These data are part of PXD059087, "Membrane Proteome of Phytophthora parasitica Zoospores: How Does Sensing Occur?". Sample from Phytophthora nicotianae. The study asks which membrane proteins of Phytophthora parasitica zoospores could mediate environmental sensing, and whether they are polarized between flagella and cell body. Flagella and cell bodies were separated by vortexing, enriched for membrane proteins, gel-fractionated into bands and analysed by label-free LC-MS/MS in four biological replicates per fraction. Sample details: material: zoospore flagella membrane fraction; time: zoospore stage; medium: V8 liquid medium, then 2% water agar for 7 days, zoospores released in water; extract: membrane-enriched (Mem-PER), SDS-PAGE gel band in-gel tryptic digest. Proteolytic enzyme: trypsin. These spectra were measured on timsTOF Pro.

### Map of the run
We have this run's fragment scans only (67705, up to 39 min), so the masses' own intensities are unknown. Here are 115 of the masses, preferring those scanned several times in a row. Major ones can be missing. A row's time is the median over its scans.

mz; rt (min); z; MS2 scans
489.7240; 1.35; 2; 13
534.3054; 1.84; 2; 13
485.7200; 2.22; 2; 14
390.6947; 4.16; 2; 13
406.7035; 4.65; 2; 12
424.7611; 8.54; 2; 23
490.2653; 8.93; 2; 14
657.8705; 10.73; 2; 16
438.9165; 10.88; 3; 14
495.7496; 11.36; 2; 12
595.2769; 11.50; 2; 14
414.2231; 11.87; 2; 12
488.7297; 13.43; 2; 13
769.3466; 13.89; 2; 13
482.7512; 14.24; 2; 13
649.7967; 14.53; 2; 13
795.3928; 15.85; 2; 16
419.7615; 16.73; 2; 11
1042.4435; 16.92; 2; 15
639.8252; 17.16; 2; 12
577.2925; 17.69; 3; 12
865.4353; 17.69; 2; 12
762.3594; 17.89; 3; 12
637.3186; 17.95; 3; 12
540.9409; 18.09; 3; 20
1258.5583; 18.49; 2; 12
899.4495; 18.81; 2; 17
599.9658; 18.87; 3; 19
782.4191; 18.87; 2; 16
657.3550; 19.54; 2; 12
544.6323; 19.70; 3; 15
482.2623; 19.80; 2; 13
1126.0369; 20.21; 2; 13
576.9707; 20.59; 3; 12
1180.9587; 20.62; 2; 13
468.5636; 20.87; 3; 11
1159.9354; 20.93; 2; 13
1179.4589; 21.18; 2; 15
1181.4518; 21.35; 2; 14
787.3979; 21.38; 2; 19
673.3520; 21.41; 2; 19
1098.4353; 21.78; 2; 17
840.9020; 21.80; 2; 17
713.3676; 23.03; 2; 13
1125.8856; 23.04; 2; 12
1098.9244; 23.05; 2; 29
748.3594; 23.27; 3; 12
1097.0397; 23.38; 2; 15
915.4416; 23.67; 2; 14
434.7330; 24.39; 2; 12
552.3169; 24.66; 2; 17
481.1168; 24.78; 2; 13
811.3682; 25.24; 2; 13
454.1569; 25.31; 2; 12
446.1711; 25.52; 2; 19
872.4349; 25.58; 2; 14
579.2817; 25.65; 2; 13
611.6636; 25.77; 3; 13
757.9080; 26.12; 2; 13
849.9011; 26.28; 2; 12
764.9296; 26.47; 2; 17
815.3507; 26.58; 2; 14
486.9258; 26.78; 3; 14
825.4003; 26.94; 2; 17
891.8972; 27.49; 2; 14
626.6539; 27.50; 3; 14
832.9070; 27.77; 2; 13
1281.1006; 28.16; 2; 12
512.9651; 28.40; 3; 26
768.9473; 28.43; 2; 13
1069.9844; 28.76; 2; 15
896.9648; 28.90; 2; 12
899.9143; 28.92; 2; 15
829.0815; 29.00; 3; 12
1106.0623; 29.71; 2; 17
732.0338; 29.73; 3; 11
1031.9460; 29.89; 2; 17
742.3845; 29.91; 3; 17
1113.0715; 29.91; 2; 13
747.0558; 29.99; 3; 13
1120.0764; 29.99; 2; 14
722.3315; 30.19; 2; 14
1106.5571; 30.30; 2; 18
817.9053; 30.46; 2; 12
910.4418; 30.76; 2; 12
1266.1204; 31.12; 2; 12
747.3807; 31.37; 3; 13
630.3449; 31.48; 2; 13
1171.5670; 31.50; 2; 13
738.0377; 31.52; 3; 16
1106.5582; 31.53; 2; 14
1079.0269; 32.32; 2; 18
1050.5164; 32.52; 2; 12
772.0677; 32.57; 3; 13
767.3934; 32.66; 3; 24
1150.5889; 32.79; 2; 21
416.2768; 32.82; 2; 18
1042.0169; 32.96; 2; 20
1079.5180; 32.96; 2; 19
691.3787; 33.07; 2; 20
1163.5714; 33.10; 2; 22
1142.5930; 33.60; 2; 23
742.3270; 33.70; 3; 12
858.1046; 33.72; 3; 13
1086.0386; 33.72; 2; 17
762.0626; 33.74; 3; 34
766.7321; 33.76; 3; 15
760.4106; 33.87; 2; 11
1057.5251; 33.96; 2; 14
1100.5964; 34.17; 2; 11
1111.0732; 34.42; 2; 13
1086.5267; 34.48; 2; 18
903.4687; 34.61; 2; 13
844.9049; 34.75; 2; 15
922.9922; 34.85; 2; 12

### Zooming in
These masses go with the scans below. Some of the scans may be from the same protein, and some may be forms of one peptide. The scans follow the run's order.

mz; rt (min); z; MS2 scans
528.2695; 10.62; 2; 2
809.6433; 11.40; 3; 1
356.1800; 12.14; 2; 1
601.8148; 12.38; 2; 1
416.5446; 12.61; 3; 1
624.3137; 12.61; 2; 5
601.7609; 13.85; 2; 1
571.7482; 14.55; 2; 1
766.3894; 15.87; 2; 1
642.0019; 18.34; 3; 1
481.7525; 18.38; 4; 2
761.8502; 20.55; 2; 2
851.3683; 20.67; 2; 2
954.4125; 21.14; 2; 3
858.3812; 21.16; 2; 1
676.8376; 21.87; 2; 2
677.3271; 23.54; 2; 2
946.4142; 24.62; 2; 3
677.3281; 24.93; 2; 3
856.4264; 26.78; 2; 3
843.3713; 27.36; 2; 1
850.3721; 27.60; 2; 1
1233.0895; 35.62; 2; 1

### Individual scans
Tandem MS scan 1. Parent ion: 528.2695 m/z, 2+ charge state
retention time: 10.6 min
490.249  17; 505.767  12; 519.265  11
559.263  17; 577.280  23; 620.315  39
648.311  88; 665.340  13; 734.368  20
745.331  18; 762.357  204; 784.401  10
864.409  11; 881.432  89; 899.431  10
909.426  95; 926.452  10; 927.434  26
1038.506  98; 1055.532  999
Candidate: RDFASANFK
Reliability: 0.99
Peaks accounted for: 490.25 [b4], 519.27 [prec-H2O 2+], 559.26 [b5-H2O], 577.28 [b5], 620.32 [y6-NH3], 648.31 [b6], 745.33 [b7-NH3], 762.36 [b7], 784.40 [y7], 881.43 [y8-H2O], 899.43 [y8], 909.43 [b8], 1055.53 [prec]

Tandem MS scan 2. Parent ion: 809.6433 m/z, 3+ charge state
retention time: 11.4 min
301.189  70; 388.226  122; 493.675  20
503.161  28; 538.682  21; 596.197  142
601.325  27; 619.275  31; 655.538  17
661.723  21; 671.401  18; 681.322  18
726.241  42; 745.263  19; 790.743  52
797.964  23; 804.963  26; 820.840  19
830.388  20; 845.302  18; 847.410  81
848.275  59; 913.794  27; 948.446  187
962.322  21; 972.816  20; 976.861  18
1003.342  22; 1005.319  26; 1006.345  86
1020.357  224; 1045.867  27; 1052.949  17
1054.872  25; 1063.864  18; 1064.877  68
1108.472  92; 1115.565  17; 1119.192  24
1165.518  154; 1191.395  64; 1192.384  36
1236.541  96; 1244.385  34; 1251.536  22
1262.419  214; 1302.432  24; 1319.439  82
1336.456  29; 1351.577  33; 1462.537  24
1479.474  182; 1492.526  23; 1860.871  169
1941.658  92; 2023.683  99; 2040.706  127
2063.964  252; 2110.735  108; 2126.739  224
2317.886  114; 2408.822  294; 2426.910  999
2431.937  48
Candidate: DSNSHSC(+57.02)GC(+57.02)ADAGC(+57.02)TDMNVSPGK
Reliability: 0.99
Peaks accounted for: 301.19 [y3], 388.23 [y4], 503.16 [b9 2+], 538.68 [b10 2+], 596.20 [b11 2+], 601.33 [y6], 847.41 [y8], 848.28 [b16 2+], 913.79 [b17 2+], 948.45 [y9], 962.32 [b18-NH3 2+], 1005.32 [b9], 1020.36 [b19 2+], 1054.87 [b20-H2O 2+], 1063.86 [b20 2+], 1108.47 [y10], 1165.52 [y11], 1191.40 [b11], 1236.54 [y12], 1244.39 [b12-H2O], 1262.42 [b12], 1302.43 [b13-NH3], 1319.44 [b13], 1351.58 [y13], 1479.47 [b14], 2126.74 [b20], 2426.91 [prec]

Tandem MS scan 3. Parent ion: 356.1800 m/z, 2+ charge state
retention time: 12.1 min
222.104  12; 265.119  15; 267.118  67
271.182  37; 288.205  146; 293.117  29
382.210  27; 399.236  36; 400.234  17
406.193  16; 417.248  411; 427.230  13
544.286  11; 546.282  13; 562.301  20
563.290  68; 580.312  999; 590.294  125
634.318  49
Candidate: no reliable match

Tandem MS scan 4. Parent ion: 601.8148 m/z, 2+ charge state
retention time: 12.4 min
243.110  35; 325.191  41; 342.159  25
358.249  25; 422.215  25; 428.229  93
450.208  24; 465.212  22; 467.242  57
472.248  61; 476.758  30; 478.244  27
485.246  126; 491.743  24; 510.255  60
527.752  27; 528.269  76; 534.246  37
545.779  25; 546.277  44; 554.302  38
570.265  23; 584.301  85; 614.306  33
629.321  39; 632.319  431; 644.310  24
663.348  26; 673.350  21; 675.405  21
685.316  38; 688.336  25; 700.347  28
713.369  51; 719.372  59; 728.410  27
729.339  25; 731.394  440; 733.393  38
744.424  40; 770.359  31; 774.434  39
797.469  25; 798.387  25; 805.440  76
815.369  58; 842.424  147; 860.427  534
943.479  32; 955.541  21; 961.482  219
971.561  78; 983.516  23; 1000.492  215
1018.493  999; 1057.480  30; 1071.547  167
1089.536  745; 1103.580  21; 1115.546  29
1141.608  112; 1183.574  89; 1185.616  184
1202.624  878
Candidate: LAGTQ(+0.98)VFGHSGK
Reliability: 0.99
Peaks accounted for: 325.19 [b4-H2O], 342.16 [internal FGH], 428.23 [y4], 467.24 [y5-H2O], 472.25 [b5], 485.25 [y5], 491.74 [b10-NH3 2+], 614.31 [y6-H2O], 632.32 [y6], 713.37 [y7-H2O], 731.39 [y7], 842.42 [y8-H2O], 860.43 [y8], 943.48 [y9-H2O], 961.48 [y9], 1000.49 [y10-H2O], 1018.49 [y10], 1071.55 [y11-H2O], 1089.54 [y11], 1202.62 [prec]

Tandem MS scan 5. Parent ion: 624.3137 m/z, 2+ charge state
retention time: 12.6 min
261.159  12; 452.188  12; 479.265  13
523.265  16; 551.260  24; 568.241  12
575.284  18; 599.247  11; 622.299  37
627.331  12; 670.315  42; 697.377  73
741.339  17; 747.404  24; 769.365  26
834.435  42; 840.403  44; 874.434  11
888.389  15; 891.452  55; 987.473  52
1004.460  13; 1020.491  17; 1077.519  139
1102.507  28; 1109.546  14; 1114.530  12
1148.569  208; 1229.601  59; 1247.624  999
Candidate: VAGEGHAFAFNK
Reliability: 0.99
Peaks accounted for: 261.16 [y2], 479.27 [y4], 523.27 [a6], 551.26 [b6], 622.30 [b7], 697.38 [y6], 769.37 [b8], 834.44 [y7], 840.40 [b9], 874.43 [y8-NH3], 891.45 [y8], 987.47 [b10], 1020.49 [y9], 1077.52 [y10], 1148.57 [y11], 1247.62 [prec]

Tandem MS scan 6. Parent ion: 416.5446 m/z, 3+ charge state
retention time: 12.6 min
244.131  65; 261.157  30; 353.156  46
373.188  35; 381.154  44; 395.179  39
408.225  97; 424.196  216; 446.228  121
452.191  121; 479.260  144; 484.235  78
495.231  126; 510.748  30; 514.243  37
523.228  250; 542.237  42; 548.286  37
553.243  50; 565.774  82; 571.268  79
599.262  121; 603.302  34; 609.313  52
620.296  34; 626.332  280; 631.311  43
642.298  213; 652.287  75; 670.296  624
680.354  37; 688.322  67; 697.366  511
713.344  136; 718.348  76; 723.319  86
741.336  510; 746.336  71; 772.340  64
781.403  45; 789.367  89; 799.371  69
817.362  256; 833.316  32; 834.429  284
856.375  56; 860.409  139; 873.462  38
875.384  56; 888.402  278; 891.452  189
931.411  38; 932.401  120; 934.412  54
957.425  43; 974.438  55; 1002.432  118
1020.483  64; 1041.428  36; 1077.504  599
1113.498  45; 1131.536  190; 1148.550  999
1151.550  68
Same neutral mass as scan 5, at another charge and at about the same time. Shared peaks include that scan's y2, y4, y6, y7, y8, y9, y10 and y11.
Candidate: VAGEGHAFAFNK
Reliability: 0.99
Peaks accounted for: 244.13 [y2-NH3], 261.16 [y2], 381.15 [internal GEGH], 408.23 [y3], 446.23 [y8 2+], 479.26 [y4], 510.75 [y9 2+], 565.77 [y11-H2O 2+], 609.31 [y5-NH3], 626.33 [y5], 697.37 [y6], 834.43 [y7], 891.45 [y8], 1020.48 [y9], 1077.50 [y10], 1131.54 [y11-NH3], 1148.55 [y11]

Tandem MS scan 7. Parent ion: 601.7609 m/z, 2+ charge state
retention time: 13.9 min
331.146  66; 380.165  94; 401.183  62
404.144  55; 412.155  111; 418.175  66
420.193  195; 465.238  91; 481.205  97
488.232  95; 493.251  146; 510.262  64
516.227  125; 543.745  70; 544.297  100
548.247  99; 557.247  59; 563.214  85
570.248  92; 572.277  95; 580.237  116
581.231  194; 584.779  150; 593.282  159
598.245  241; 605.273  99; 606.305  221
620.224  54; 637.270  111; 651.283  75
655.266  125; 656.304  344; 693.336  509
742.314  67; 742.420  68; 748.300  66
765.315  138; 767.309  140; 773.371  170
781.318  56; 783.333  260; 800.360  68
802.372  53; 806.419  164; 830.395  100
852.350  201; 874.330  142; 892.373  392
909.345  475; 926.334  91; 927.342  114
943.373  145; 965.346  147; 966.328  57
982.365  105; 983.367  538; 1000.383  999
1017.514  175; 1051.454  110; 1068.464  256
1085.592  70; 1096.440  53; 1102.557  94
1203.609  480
Candidate: EENGPAGQC(+57.02)GIA
Reliability: 0.99
Peaks accounted for: 331.15 [internal C(+57.02)GI], 420.19 [y4], 548.25 [y5], 580.24 [b6-H2O], 581.23 [b6-NH3], 598.25 [b6], 605.27 [y6], 637.27 [b7-H2O], 655.27 [b7], 765.32 [b8-H2O], 773.37 [y8], 783.33 [b8], 830.40 [y9], 926.33 [b9-NH3], 943.37 [b9], 982.37 [b10-H2O], 983.37 [b10-NH3], 1000.38 [b10], 1096.44 [b11-NH3]

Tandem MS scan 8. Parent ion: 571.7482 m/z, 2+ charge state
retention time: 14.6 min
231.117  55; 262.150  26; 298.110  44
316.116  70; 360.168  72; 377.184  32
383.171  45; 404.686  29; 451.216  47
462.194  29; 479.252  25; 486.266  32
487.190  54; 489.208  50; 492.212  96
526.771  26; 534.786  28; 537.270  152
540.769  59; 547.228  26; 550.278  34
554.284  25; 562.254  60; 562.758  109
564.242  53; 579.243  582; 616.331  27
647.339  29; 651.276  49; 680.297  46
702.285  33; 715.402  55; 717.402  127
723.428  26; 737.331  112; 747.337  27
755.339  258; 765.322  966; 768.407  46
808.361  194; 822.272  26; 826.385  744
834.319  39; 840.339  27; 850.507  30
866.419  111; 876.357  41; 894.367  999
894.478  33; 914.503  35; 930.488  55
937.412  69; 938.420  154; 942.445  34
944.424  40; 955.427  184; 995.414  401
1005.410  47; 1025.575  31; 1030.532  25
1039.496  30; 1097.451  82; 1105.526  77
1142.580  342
Candidate: FTEWSDDSR
Reliability: 0.99
Peaks accounted for: 231.12 [b2-H2O], 262.15 [y2], 377.18 [y3], 383.17 [y6 2+], 489.21 [y8-H2O 2+], 492.21 [y4], 564.24 [b4], 579.24 [y5], 651.28 [b5], 765.32 [y6], 876.36 [y7-H2O], 894.37 [y7], 995.41 [y8]

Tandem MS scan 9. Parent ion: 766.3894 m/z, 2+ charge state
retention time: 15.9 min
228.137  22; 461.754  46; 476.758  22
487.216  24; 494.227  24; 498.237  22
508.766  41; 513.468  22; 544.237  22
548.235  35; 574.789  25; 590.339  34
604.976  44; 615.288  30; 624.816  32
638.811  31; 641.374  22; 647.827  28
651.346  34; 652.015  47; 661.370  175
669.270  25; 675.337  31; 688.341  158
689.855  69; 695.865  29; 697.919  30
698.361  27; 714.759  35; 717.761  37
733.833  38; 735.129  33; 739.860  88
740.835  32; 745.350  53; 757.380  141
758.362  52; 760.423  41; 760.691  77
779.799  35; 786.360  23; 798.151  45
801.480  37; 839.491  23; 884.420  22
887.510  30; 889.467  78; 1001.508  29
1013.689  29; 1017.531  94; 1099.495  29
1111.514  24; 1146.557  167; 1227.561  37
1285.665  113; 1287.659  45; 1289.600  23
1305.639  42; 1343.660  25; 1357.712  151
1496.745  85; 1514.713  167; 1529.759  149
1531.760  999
Candidate: GVAGTEQEVQESVAK
Reliability: 0.85
Peaks accounted for: 228.14 [b3], 688.34 [y13 2+], 757.38 [prec-H2O 2+], 760.42 [y7], 889.47 [y8], 1017.53 [y9], 1146.56 [y10], 1531.76 [prec]

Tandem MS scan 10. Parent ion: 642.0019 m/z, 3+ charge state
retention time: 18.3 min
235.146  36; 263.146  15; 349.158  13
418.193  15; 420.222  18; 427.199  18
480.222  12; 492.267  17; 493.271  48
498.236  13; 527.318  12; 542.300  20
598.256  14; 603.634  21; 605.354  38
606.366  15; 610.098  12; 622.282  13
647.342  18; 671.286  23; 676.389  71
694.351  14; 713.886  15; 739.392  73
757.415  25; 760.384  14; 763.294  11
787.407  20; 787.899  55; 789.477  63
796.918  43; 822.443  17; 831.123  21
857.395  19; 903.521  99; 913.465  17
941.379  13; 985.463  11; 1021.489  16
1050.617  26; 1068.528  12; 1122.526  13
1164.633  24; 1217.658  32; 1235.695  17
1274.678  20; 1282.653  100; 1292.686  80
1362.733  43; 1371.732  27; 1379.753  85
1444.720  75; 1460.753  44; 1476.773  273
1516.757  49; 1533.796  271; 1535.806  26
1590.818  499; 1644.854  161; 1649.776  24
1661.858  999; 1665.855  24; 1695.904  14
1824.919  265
Candidate: VYAGGPSGANFNLALHHAK
Reliability: 0.99
Peaks accounted for: 235.15 [a2], 492.27 [y4], 605.35 [y5], 676.39 [y6], 787.41 [y16-NH3 2+], 789.48 [y7], 903.52 [y8], 1021.49 [b11], 1164.63 [y10], 1292.69 [y12], 1476.77 [y14], 1516.76 [y15-NH3], 1533.80 [y15], 1590.82 [y16], 1661.86 [y17], 1824.92 [y18]

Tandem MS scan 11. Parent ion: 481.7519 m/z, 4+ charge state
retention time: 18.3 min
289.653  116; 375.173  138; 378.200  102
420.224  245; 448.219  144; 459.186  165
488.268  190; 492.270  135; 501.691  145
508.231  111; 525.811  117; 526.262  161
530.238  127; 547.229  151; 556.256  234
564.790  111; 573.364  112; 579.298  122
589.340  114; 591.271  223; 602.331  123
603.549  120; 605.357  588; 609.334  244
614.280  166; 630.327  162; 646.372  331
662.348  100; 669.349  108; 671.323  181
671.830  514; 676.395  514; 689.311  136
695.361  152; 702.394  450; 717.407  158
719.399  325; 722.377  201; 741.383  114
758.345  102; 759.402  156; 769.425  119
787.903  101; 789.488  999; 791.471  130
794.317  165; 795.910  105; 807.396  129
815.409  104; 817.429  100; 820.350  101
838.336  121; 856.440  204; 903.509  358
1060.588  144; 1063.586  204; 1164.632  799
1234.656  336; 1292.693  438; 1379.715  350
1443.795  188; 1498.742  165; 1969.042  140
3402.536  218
The same neutral mass as scan 10, at another charge and at about the same time. The peaks in common include scan 10's y4, y5, y6, y7, y8, y10 and y12.
Candidate: VYAGGPSGANFNLALHHAK
Reliability: 0.99
Peaks accounted for: 420.22 [a5], 448.22 [b5], 492.27 [y4], 605.36 [y5], 671.32 [b8-H2O], 676.40 [y6], 789.49 [y7], 795.91 [y16 2+], 903.51 [y8], 1164.63 [y10], 1292.69 [y12], 1379.72 [y13]

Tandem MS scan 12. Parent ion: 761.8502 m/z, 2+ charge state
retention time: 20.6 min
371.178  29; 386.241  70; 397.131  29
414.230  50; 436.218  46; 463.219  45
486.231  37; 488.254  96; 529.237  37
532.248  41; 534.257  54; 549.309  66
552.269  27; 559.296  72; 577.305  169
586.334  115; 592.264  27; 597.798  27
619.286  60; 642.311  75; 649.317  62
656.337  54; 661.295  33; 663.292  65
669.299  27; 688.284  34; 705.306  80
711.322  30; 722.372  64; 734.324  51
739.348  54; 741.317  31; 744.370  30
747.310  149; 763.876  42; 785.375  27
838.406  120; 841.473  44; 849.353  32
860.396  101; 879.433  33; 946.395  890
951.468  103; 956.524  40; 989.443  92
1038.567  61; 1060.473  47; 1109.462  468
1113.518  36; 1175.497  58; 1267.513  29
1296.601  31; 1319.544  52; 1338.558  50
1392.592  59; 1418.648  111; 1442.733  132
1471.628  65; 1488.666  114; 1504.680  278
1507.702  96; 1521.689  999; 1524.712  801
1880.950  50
Candidate: IGSGVYPDDMPSER
Reliability: 0.99
Peaks accounted for: 386.24 [a5], 414.23 [b5], 488.25 [y4], 549.31 [a6], 559.30 [b6-H2O], 577.31 [b6], 619.29 [y5], 656.34 [b7-H2O], 705.31 [y13 2+], 734.32 [y6], 849.35 [y7], 946.40 [y8], 1109.46 [y9], 1392.59 [y13-NH3]

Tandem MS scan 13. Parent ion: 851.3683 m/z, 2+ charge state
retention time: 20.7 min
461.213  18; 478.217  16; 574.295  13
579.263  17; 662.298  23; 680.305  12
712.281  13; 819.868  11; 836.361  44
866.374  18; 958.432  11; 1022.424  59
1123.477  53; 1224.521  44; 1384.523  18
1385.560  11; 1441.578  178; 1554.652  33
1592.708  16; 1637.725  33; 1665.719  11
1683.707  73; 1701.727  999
Candidate: FLGC(+57.02)TTGEDM(+15.99)LGNDR
Reliability: 0.99
Peaks accounted for: 461.21 [y4], 478.22 [b4], 574.30 [y5], 579.26 [b5], 662.30 [b6-H2O], 680.31 [b6], 712.28 [y13-H2O 2+], 836.36 [y7], 866.37 [b8], 958.43 [y9-CH4SO], 1022.42 [y9], 1123.48 [y10], 1224.52 [y11], 1441.58 [y13], 1554.65 [y14], 1701.73 [prec]

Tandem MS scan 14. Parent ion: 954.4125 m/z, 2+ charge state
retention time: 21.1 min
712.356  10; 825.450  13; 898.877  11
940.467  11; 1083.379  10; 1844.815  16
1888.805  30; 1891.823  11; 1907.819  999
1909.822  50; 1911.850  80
Candidate: LPVSEADLDGNDE(+14.02)GC(+57.02)M(+15.99)R
Reliability: 0.20
Next best: LPVSEADLDGND(+14.02)EGC(+57.02)M(+15.99)R 0.15
Fragments explained for the first candidate: 712.36 [b7], 825.45 [b8], 940.47 [b9], 1083.38 [y9], 1907.82 [prec]

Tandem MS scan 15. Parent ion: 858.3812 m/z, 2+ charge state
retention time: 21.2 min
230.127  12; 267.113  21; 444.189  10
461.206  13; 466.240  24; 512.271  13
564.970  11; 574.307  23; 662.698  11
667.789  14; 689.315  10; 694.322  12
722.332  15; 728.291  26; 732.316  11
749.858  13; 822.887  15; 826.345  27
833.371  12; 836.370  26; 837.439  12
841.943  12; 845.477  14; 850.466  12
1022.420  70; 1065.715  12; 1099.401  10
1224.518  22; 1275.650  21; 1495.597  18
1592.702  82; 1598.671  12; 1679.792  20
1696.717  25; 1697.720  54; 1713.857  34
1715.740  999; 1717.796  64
Candidate: FLGC(+71.04)TTGEDM(+15.99)LGNDR
Reliability: 0.40
Peaks accounted for: 444.19 [y4-NH3], 461.21 [y4], 694.32 [b6], 728.29 [y13 2+], 836.37 [y7], 1022.42 [y9], 1224.52 [y11], 1715.74 [prec]

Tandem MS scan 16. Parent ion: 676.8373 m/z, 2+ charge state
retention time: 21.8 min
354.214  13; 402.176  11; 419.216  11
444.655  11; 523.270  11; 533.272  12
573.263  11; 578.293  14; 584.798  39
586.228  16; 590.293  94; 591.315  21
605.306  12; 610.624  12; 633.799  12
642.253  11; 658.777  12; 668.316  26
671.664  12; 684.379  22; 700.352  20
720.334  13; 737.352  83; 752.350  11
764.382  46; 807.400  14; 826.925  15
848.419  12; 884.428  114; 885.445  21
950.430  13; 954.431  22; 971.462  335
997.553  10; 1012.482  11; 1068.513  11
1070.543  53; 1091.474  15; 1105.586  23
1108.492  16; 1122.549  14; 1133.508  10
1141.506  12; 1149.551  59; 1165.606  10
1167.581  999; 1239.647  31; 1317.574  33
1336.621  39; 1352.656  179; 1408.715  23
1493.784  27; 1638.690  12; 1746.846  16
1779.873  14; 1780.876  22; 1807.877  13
Candidate: GQPVSFFGNGNTK
Reliability: 0.99
Peaks accounted for: 533.27 [y5], 573.26 [y6-NH3], 590.29 [y6], 668.32 [prec-NH3 2+], 720.33 [y7-NH3], 737.35 [y7], 884.43 [y8], 954.43 [y9-NH3], 971.46 [y9], 1070.54 [y10], 1167.58 [y11], 1352.66 [prec]

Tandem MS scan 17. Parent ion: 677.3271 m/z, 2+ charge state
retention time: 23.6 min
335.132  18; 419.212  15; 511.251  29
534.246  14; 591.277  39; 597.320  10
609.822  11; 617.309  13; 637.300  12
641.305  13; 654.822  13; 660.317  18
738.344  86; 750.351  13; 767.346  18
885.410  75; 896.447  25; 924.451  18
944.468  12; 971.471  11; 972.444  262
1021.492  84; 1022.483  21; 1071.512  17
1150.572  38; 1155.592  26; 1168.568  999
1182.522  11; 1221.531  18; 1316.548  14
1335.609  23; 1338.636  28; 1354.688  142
Against scan 16, the neutral mass is about 0.98 Da heavier. Moved by the same mass: that scan's y5 to 534.25, y6 to 591.28, y7 to 738.34, y8 to 885.41, y9 to 972.44.
Candidate: GQPVSFFGN(+0.98)GNTK
Reliability: 0.80
Next best: GQPVSFFGNGN(+0.98)TK 0.10
Fragments explained for the first candidate: 534.25 [y5], 591.28 [y6], 738.34 [y7], 885.41 [y8], 972.44 [y9], 1071.51 [y10], 1168.57 [y11]

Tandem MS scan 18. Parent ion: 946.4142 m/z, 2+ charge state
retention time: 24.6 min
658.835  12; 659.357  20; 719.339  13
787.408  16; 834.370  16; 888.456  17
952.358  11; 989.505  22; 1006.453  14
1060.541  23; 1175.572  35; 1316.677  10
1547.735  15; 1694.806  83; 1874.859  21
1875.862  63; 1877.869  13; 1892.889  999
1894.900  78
Candidate: LPVSEADLDGNDEGC(+71.04)MR
Reliability: 0.35
Peaks accounted for: 952.36 [y8]

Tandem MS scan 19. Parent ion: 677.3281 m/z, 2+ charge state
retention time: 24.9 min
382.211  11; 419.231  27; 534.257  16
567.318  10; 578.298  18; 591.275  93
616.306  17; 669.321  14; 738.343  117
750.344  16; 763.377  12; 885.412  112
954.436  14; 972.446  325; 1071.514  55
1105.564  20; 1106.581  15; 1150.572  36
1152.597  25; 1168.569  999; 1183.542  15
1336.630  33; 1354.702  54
Against scan 16, this peptide measures about 0.98 Da heavier. Shifted by that mass: that scan's y5 to 534.26, y6 to 591.28, y7 to 738.34, y8 to 885.41, y9 to 972.45.
Candidate: GQPVSFFGN(+0.98)GNTK
Reliability: 0.95
Peaks accounted for: 382.21 [b4], 419.23 [y4], 534.26 [y5], 578.30 [internal PVSFF], 591.28 [y6], 616.31 [b6], 738.34 [y7], 763.38 [b7], 885.41 [y8], 954.44 [y9-H2O], 972.45 [y9], 1071.51 [y10], 1168.57 [y11]

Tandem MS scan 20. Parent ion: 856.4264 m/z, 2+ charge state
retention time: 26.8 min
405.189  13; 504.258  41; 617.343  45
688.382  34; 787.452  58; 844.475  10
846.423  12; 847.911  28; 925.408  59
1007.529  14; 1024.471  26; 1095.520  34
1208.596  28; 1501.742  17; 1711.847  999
Candidate: LD(-18.01)HGVLAVGYGSDNGQK
Reliability: 0.85
Peaks accounted for: 405.19 [b4], 504.26 [b5], 617.34 [b6], 688.38 [b7], 787.45 [b8], 844.48 [b9], 847.91 [prec-NH3 2+], 925.41 [y9], 1007.53 [b10], 1024.47 [y10], 1095.52 [y11], 1208.60 [y12], 1501.74 [y15], 1711.85 [prec]

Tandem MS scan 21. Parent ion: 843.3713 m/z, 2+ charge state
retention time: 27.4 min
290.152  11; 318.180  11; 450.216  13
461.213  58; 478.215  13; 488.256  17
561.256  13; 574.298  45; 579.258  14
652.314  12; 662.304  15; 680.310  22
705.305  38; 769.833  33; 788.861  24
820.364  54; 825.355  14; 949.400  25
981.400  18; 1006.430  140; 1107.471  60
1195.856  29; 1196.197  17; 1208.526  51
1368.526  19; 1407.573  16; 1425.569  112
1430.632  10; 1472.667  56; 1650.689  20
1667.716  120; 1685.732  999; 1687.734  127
Relative to scan 13, the neutral mass is about 15.99 Da lighter. The peaks in common include that scan's b4, b5, b6, y4 and y5. Moved by the same mass: that scan's y7 to 820.36, y9 to 1006.43, y10 to 1107.47, y11 to 1208.53, y13 to 1425.57.
Candidate: FLGC(+57.02)TTGEDMLGNDR
Reliability: 0.99
Peaks accounted for: 318.18 [b3], 450.22 [a4], 461.21 [y4], 478.22 [b4], 561.26 [b5-H2O], 574.30 [y5], 579.26 [b5], 652.31 [a6], 662.30 [b6-H2O], 680.31 [b6], 769.83 [y14 2+], 820.36 [y7], 949.40 [y8], 981.40 [b9], 1006.43 [y9], 1107.47 [y10], 1208.53 [y11], 1368.53 [y12], 1407.57 [y13-H2O], 1425.57 [y13], 1685.73 [prec]

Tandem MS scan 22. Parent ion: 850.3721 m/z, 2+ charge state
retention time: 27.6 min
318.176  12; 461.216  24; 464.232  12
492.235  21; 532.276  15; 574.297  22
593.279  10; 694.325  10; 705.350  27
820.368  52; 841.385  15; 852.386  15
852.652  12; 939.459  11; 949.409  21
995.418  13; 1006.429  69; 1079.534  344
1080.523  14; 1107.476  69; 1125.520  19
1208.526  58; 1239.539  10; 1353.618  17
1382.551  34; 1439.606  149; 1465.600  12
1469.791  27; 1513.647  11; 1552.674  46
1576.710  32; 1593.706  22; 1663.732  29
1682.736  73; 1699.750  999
Relative to scan 21, the neutral mass is about 14.00 Da heavier. Shared peaks include that scan's b3, y4, y5, y7, y8, y9, y10 and y11. Shifted by that mass: that scan's b6 to 694.33, b9 to 995.42, y12 to 1382.55.
Candidate: FLGC(+71.04)TTGEDMLGNDR
Reliability: 0.90
Peaks accounted for: 318.18 [b3], 461.22 [y4], 464.23 [a4], 492.24 [b4], 574.30 [y5], 593.28 [b5], 694.33 [b6], 820.37 [y7], 841.39 [prec-H2O 2+], 949.41 [y8], 995.42 [b9], 1006.43 [y9], 1107.48 [y10], 1208.53 [y11], 1239.54 [b11], 1382.55 [y12], 1439.61 [y13], 1552.67 [y14], 1699.75 [prec]

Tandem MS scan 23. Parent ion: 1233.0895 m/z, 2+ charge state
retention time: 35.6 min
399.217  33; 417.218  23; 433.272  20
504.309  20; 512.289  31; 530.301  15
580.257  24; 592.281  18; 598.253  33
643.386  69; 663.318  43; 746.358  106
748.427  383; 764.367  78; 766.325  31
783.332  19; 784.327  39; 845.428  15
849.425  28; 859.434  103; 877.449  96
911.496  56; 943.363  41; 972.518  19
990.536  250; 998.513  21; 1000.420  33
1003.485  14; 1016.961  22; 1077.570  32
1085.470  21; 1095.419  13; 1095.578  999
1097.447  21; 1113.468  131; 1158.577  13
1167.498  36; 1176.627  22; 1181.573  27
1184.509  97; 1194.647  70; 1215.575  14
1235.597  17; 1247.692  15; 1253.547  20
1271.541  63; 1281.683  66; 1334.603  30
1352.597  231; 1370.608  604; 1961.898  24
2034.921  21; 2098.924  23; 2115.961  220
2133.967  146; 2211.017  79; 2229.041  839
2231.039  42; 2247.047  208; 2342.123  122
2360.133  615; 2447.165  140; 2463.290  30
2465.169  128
Relative to scan 7, this peptide measures about 1262.66 Da heavier. Shared peaks include scan 7's b6, b8 and b9.
Candidate: EENGPAGQC(+57.02)GIASVPSYPFATLIS
Reliability: 0.99
Peaks accounted for: 417.22 [internal PFAT], 433.27 [y4], 504.31 [y5], 530.30 [internal PFATL], 592.28 [internal PSYPF], 598.25 [b6], 643.39 [internal PFATLI], 663.32 [internal PSYPFA], 748.43 [y7], 783.33 [b8], 911.50 [y8], 943.36 [b9], 1077.57 [y10-H2O], 1085.47 [a11], 1095.58 [y10], 1113.47 [b11], 1176.63 [y11-H2O], 1184.51 [b12], 1194.65 [y11], 1271.54 [b13], 1281.68 [y12], 1352.60 [b14-H2O], 1370.61 [b14], 1961.90 [b19], 2115.96 [b21-H2O], 2133.97 [b21], 2229.04 [b22-H2O], 2247.05 [b22], 2342.12 [b23-H2O], 2360.13 [b23], 2465.17 [prec]

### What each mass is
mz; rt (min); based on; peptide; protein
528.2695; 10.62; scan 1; RDFASANFK; Peptidase C1A papain C-terminal domain-containing protein (W2KZW9)
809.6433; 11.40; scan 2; DSNSHSC(+57.02)GC(+57.02)ADAGC(+57.02)TDMNVSPGK; dolichyl-diphosphooligosaccharide--protein glycotransferase (W2JKP0)
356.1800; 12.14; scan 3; unlabelled; -
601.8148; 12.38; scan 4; LAGTQ(+0.98)VFGHSGK; Peptidase C1A papain C-terminal domain-containing protein (W2KZW9)
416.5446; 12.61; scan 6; VAGEGHAFAFNK; dolichyl-diphosphooligosaccharide--protein glycotransferase (W2JKP0)
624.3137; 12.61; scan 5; VAGEGHAFAFNK; dolichyl-diphosphooligosaccharide--protein glycotransferase (W2JKP0)
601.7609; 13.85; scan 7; EENGPAGQC(+57.02)GIA; Peptidase C1A papain C-terminal domain-containing protein (W2KZW9)
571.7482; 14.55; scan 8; FTEWSDDSR; Calcineurin-like phosphoesterase domain-containing protein (W2GTH7)
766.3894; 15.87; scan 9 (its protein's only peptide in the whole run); GVAGTEQEVQESVAK; NmrA-like domain-containing protein (W2G674) (rests on one peptide)
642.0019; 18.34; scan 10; VYAGGPSGANFNLALHHAK; dolichyl-diphosphooligosaccharide--protein glycotransferase (W2JKP0)
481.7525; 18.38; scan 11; VYAGGPSGANFNLALHHAK; dolichyl-diphosphooligosaccharide--protein glycotransferase (W2JKP0)
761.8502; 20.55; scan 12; IGSGVYPDDMPSER; dolichyl-diphosphooligosaccharide--protein glycotransferase (W2JKP0)
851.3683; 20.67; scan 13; FLGC(+57.02)TTGEDM(+15.99)LGNDR; dolichyl-diphosphooligosaccharide--protein glycotransferase (W2JKP0)
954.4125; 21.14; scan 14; LPVSEADLDGNDE(+14.02)GC(+57.02)M(+15.99)R (only a guess); dolichyl-diphosphooligosaccharide--protein glycotransferase (W2JKP0), if the peptide is right
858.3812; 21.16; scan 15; FLGC(+71.04)TTGEDM(+15.99)LGNDR (only a guess); dolichyl-diphosphooligosaccharide--protein glycotransferase (W2JKP0), if the peptide is right
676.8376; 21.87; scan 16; GQPVSFFGNGNTK; Peptidase C1A papain C-terminal domain-containing protein (W2KZW9)
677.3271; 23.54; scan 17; GQPVSFFGN(+0.98)GNTK (site uncertain); Peptidase C1A papain C-terminal domain-containing protein (W2KZW9)
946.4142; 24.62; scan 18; LPVSEADLDGNDEGC(+71.04)MR (only a guess); dolichyl-diphosphooligosaccharide--protein glycotransferase (W2JKP0), if the peptide is right
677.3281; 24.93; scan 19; GQPVSFFGN(+0.98)GNTK; Peptidase C1A papain C-terminal domain-containing protein (W2KZW9)
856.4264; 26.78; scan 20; LD(-18.01)HGVLAVGYGSDNGQK; Peptidase C1A papain C-terminal domain-containing protein (W2KZW9)
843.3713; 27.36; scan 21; FLGC(+57.02)TTGEDMLGNDR; dolichyl-diphosphooligosaccharide--protein glycotransferase (W2JKP0)
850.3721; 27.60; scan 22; FLGC(+71.04)TTGEDMLGNDR; dolichyl-diphosphooligosaccharide--protein glycotransferase (W2JKP0)
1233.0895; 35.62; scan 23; EENGPAGQC(+57.02)GIASVPSYPFATLIS; Peptidase C1A papain C-terminal domain-containing protein (W2KZW9)

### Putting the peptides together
- Scans 1, 4, 7, 16, 17, 19, 20 and 23: 6 peptides of Peptidase C1A papain C-terminal domain-containing protein (L917_10703, W2KZW9). These scans cover residues 273-289, 312-335, 408-429 and 434-445 of its 535 residues.
- Scans 2, 5, 6, 10, 11, 12, 13, 21 and 22: 5 peptides of dolichyl-diphosphooligosaccharide--protein glycotransferase (L916_03922, W2JKP0). These scans cover residues 644-657, 770-803, 815-826 and 847-869 of its 885 residues. Scans 14, 15 and 18 may belong here too.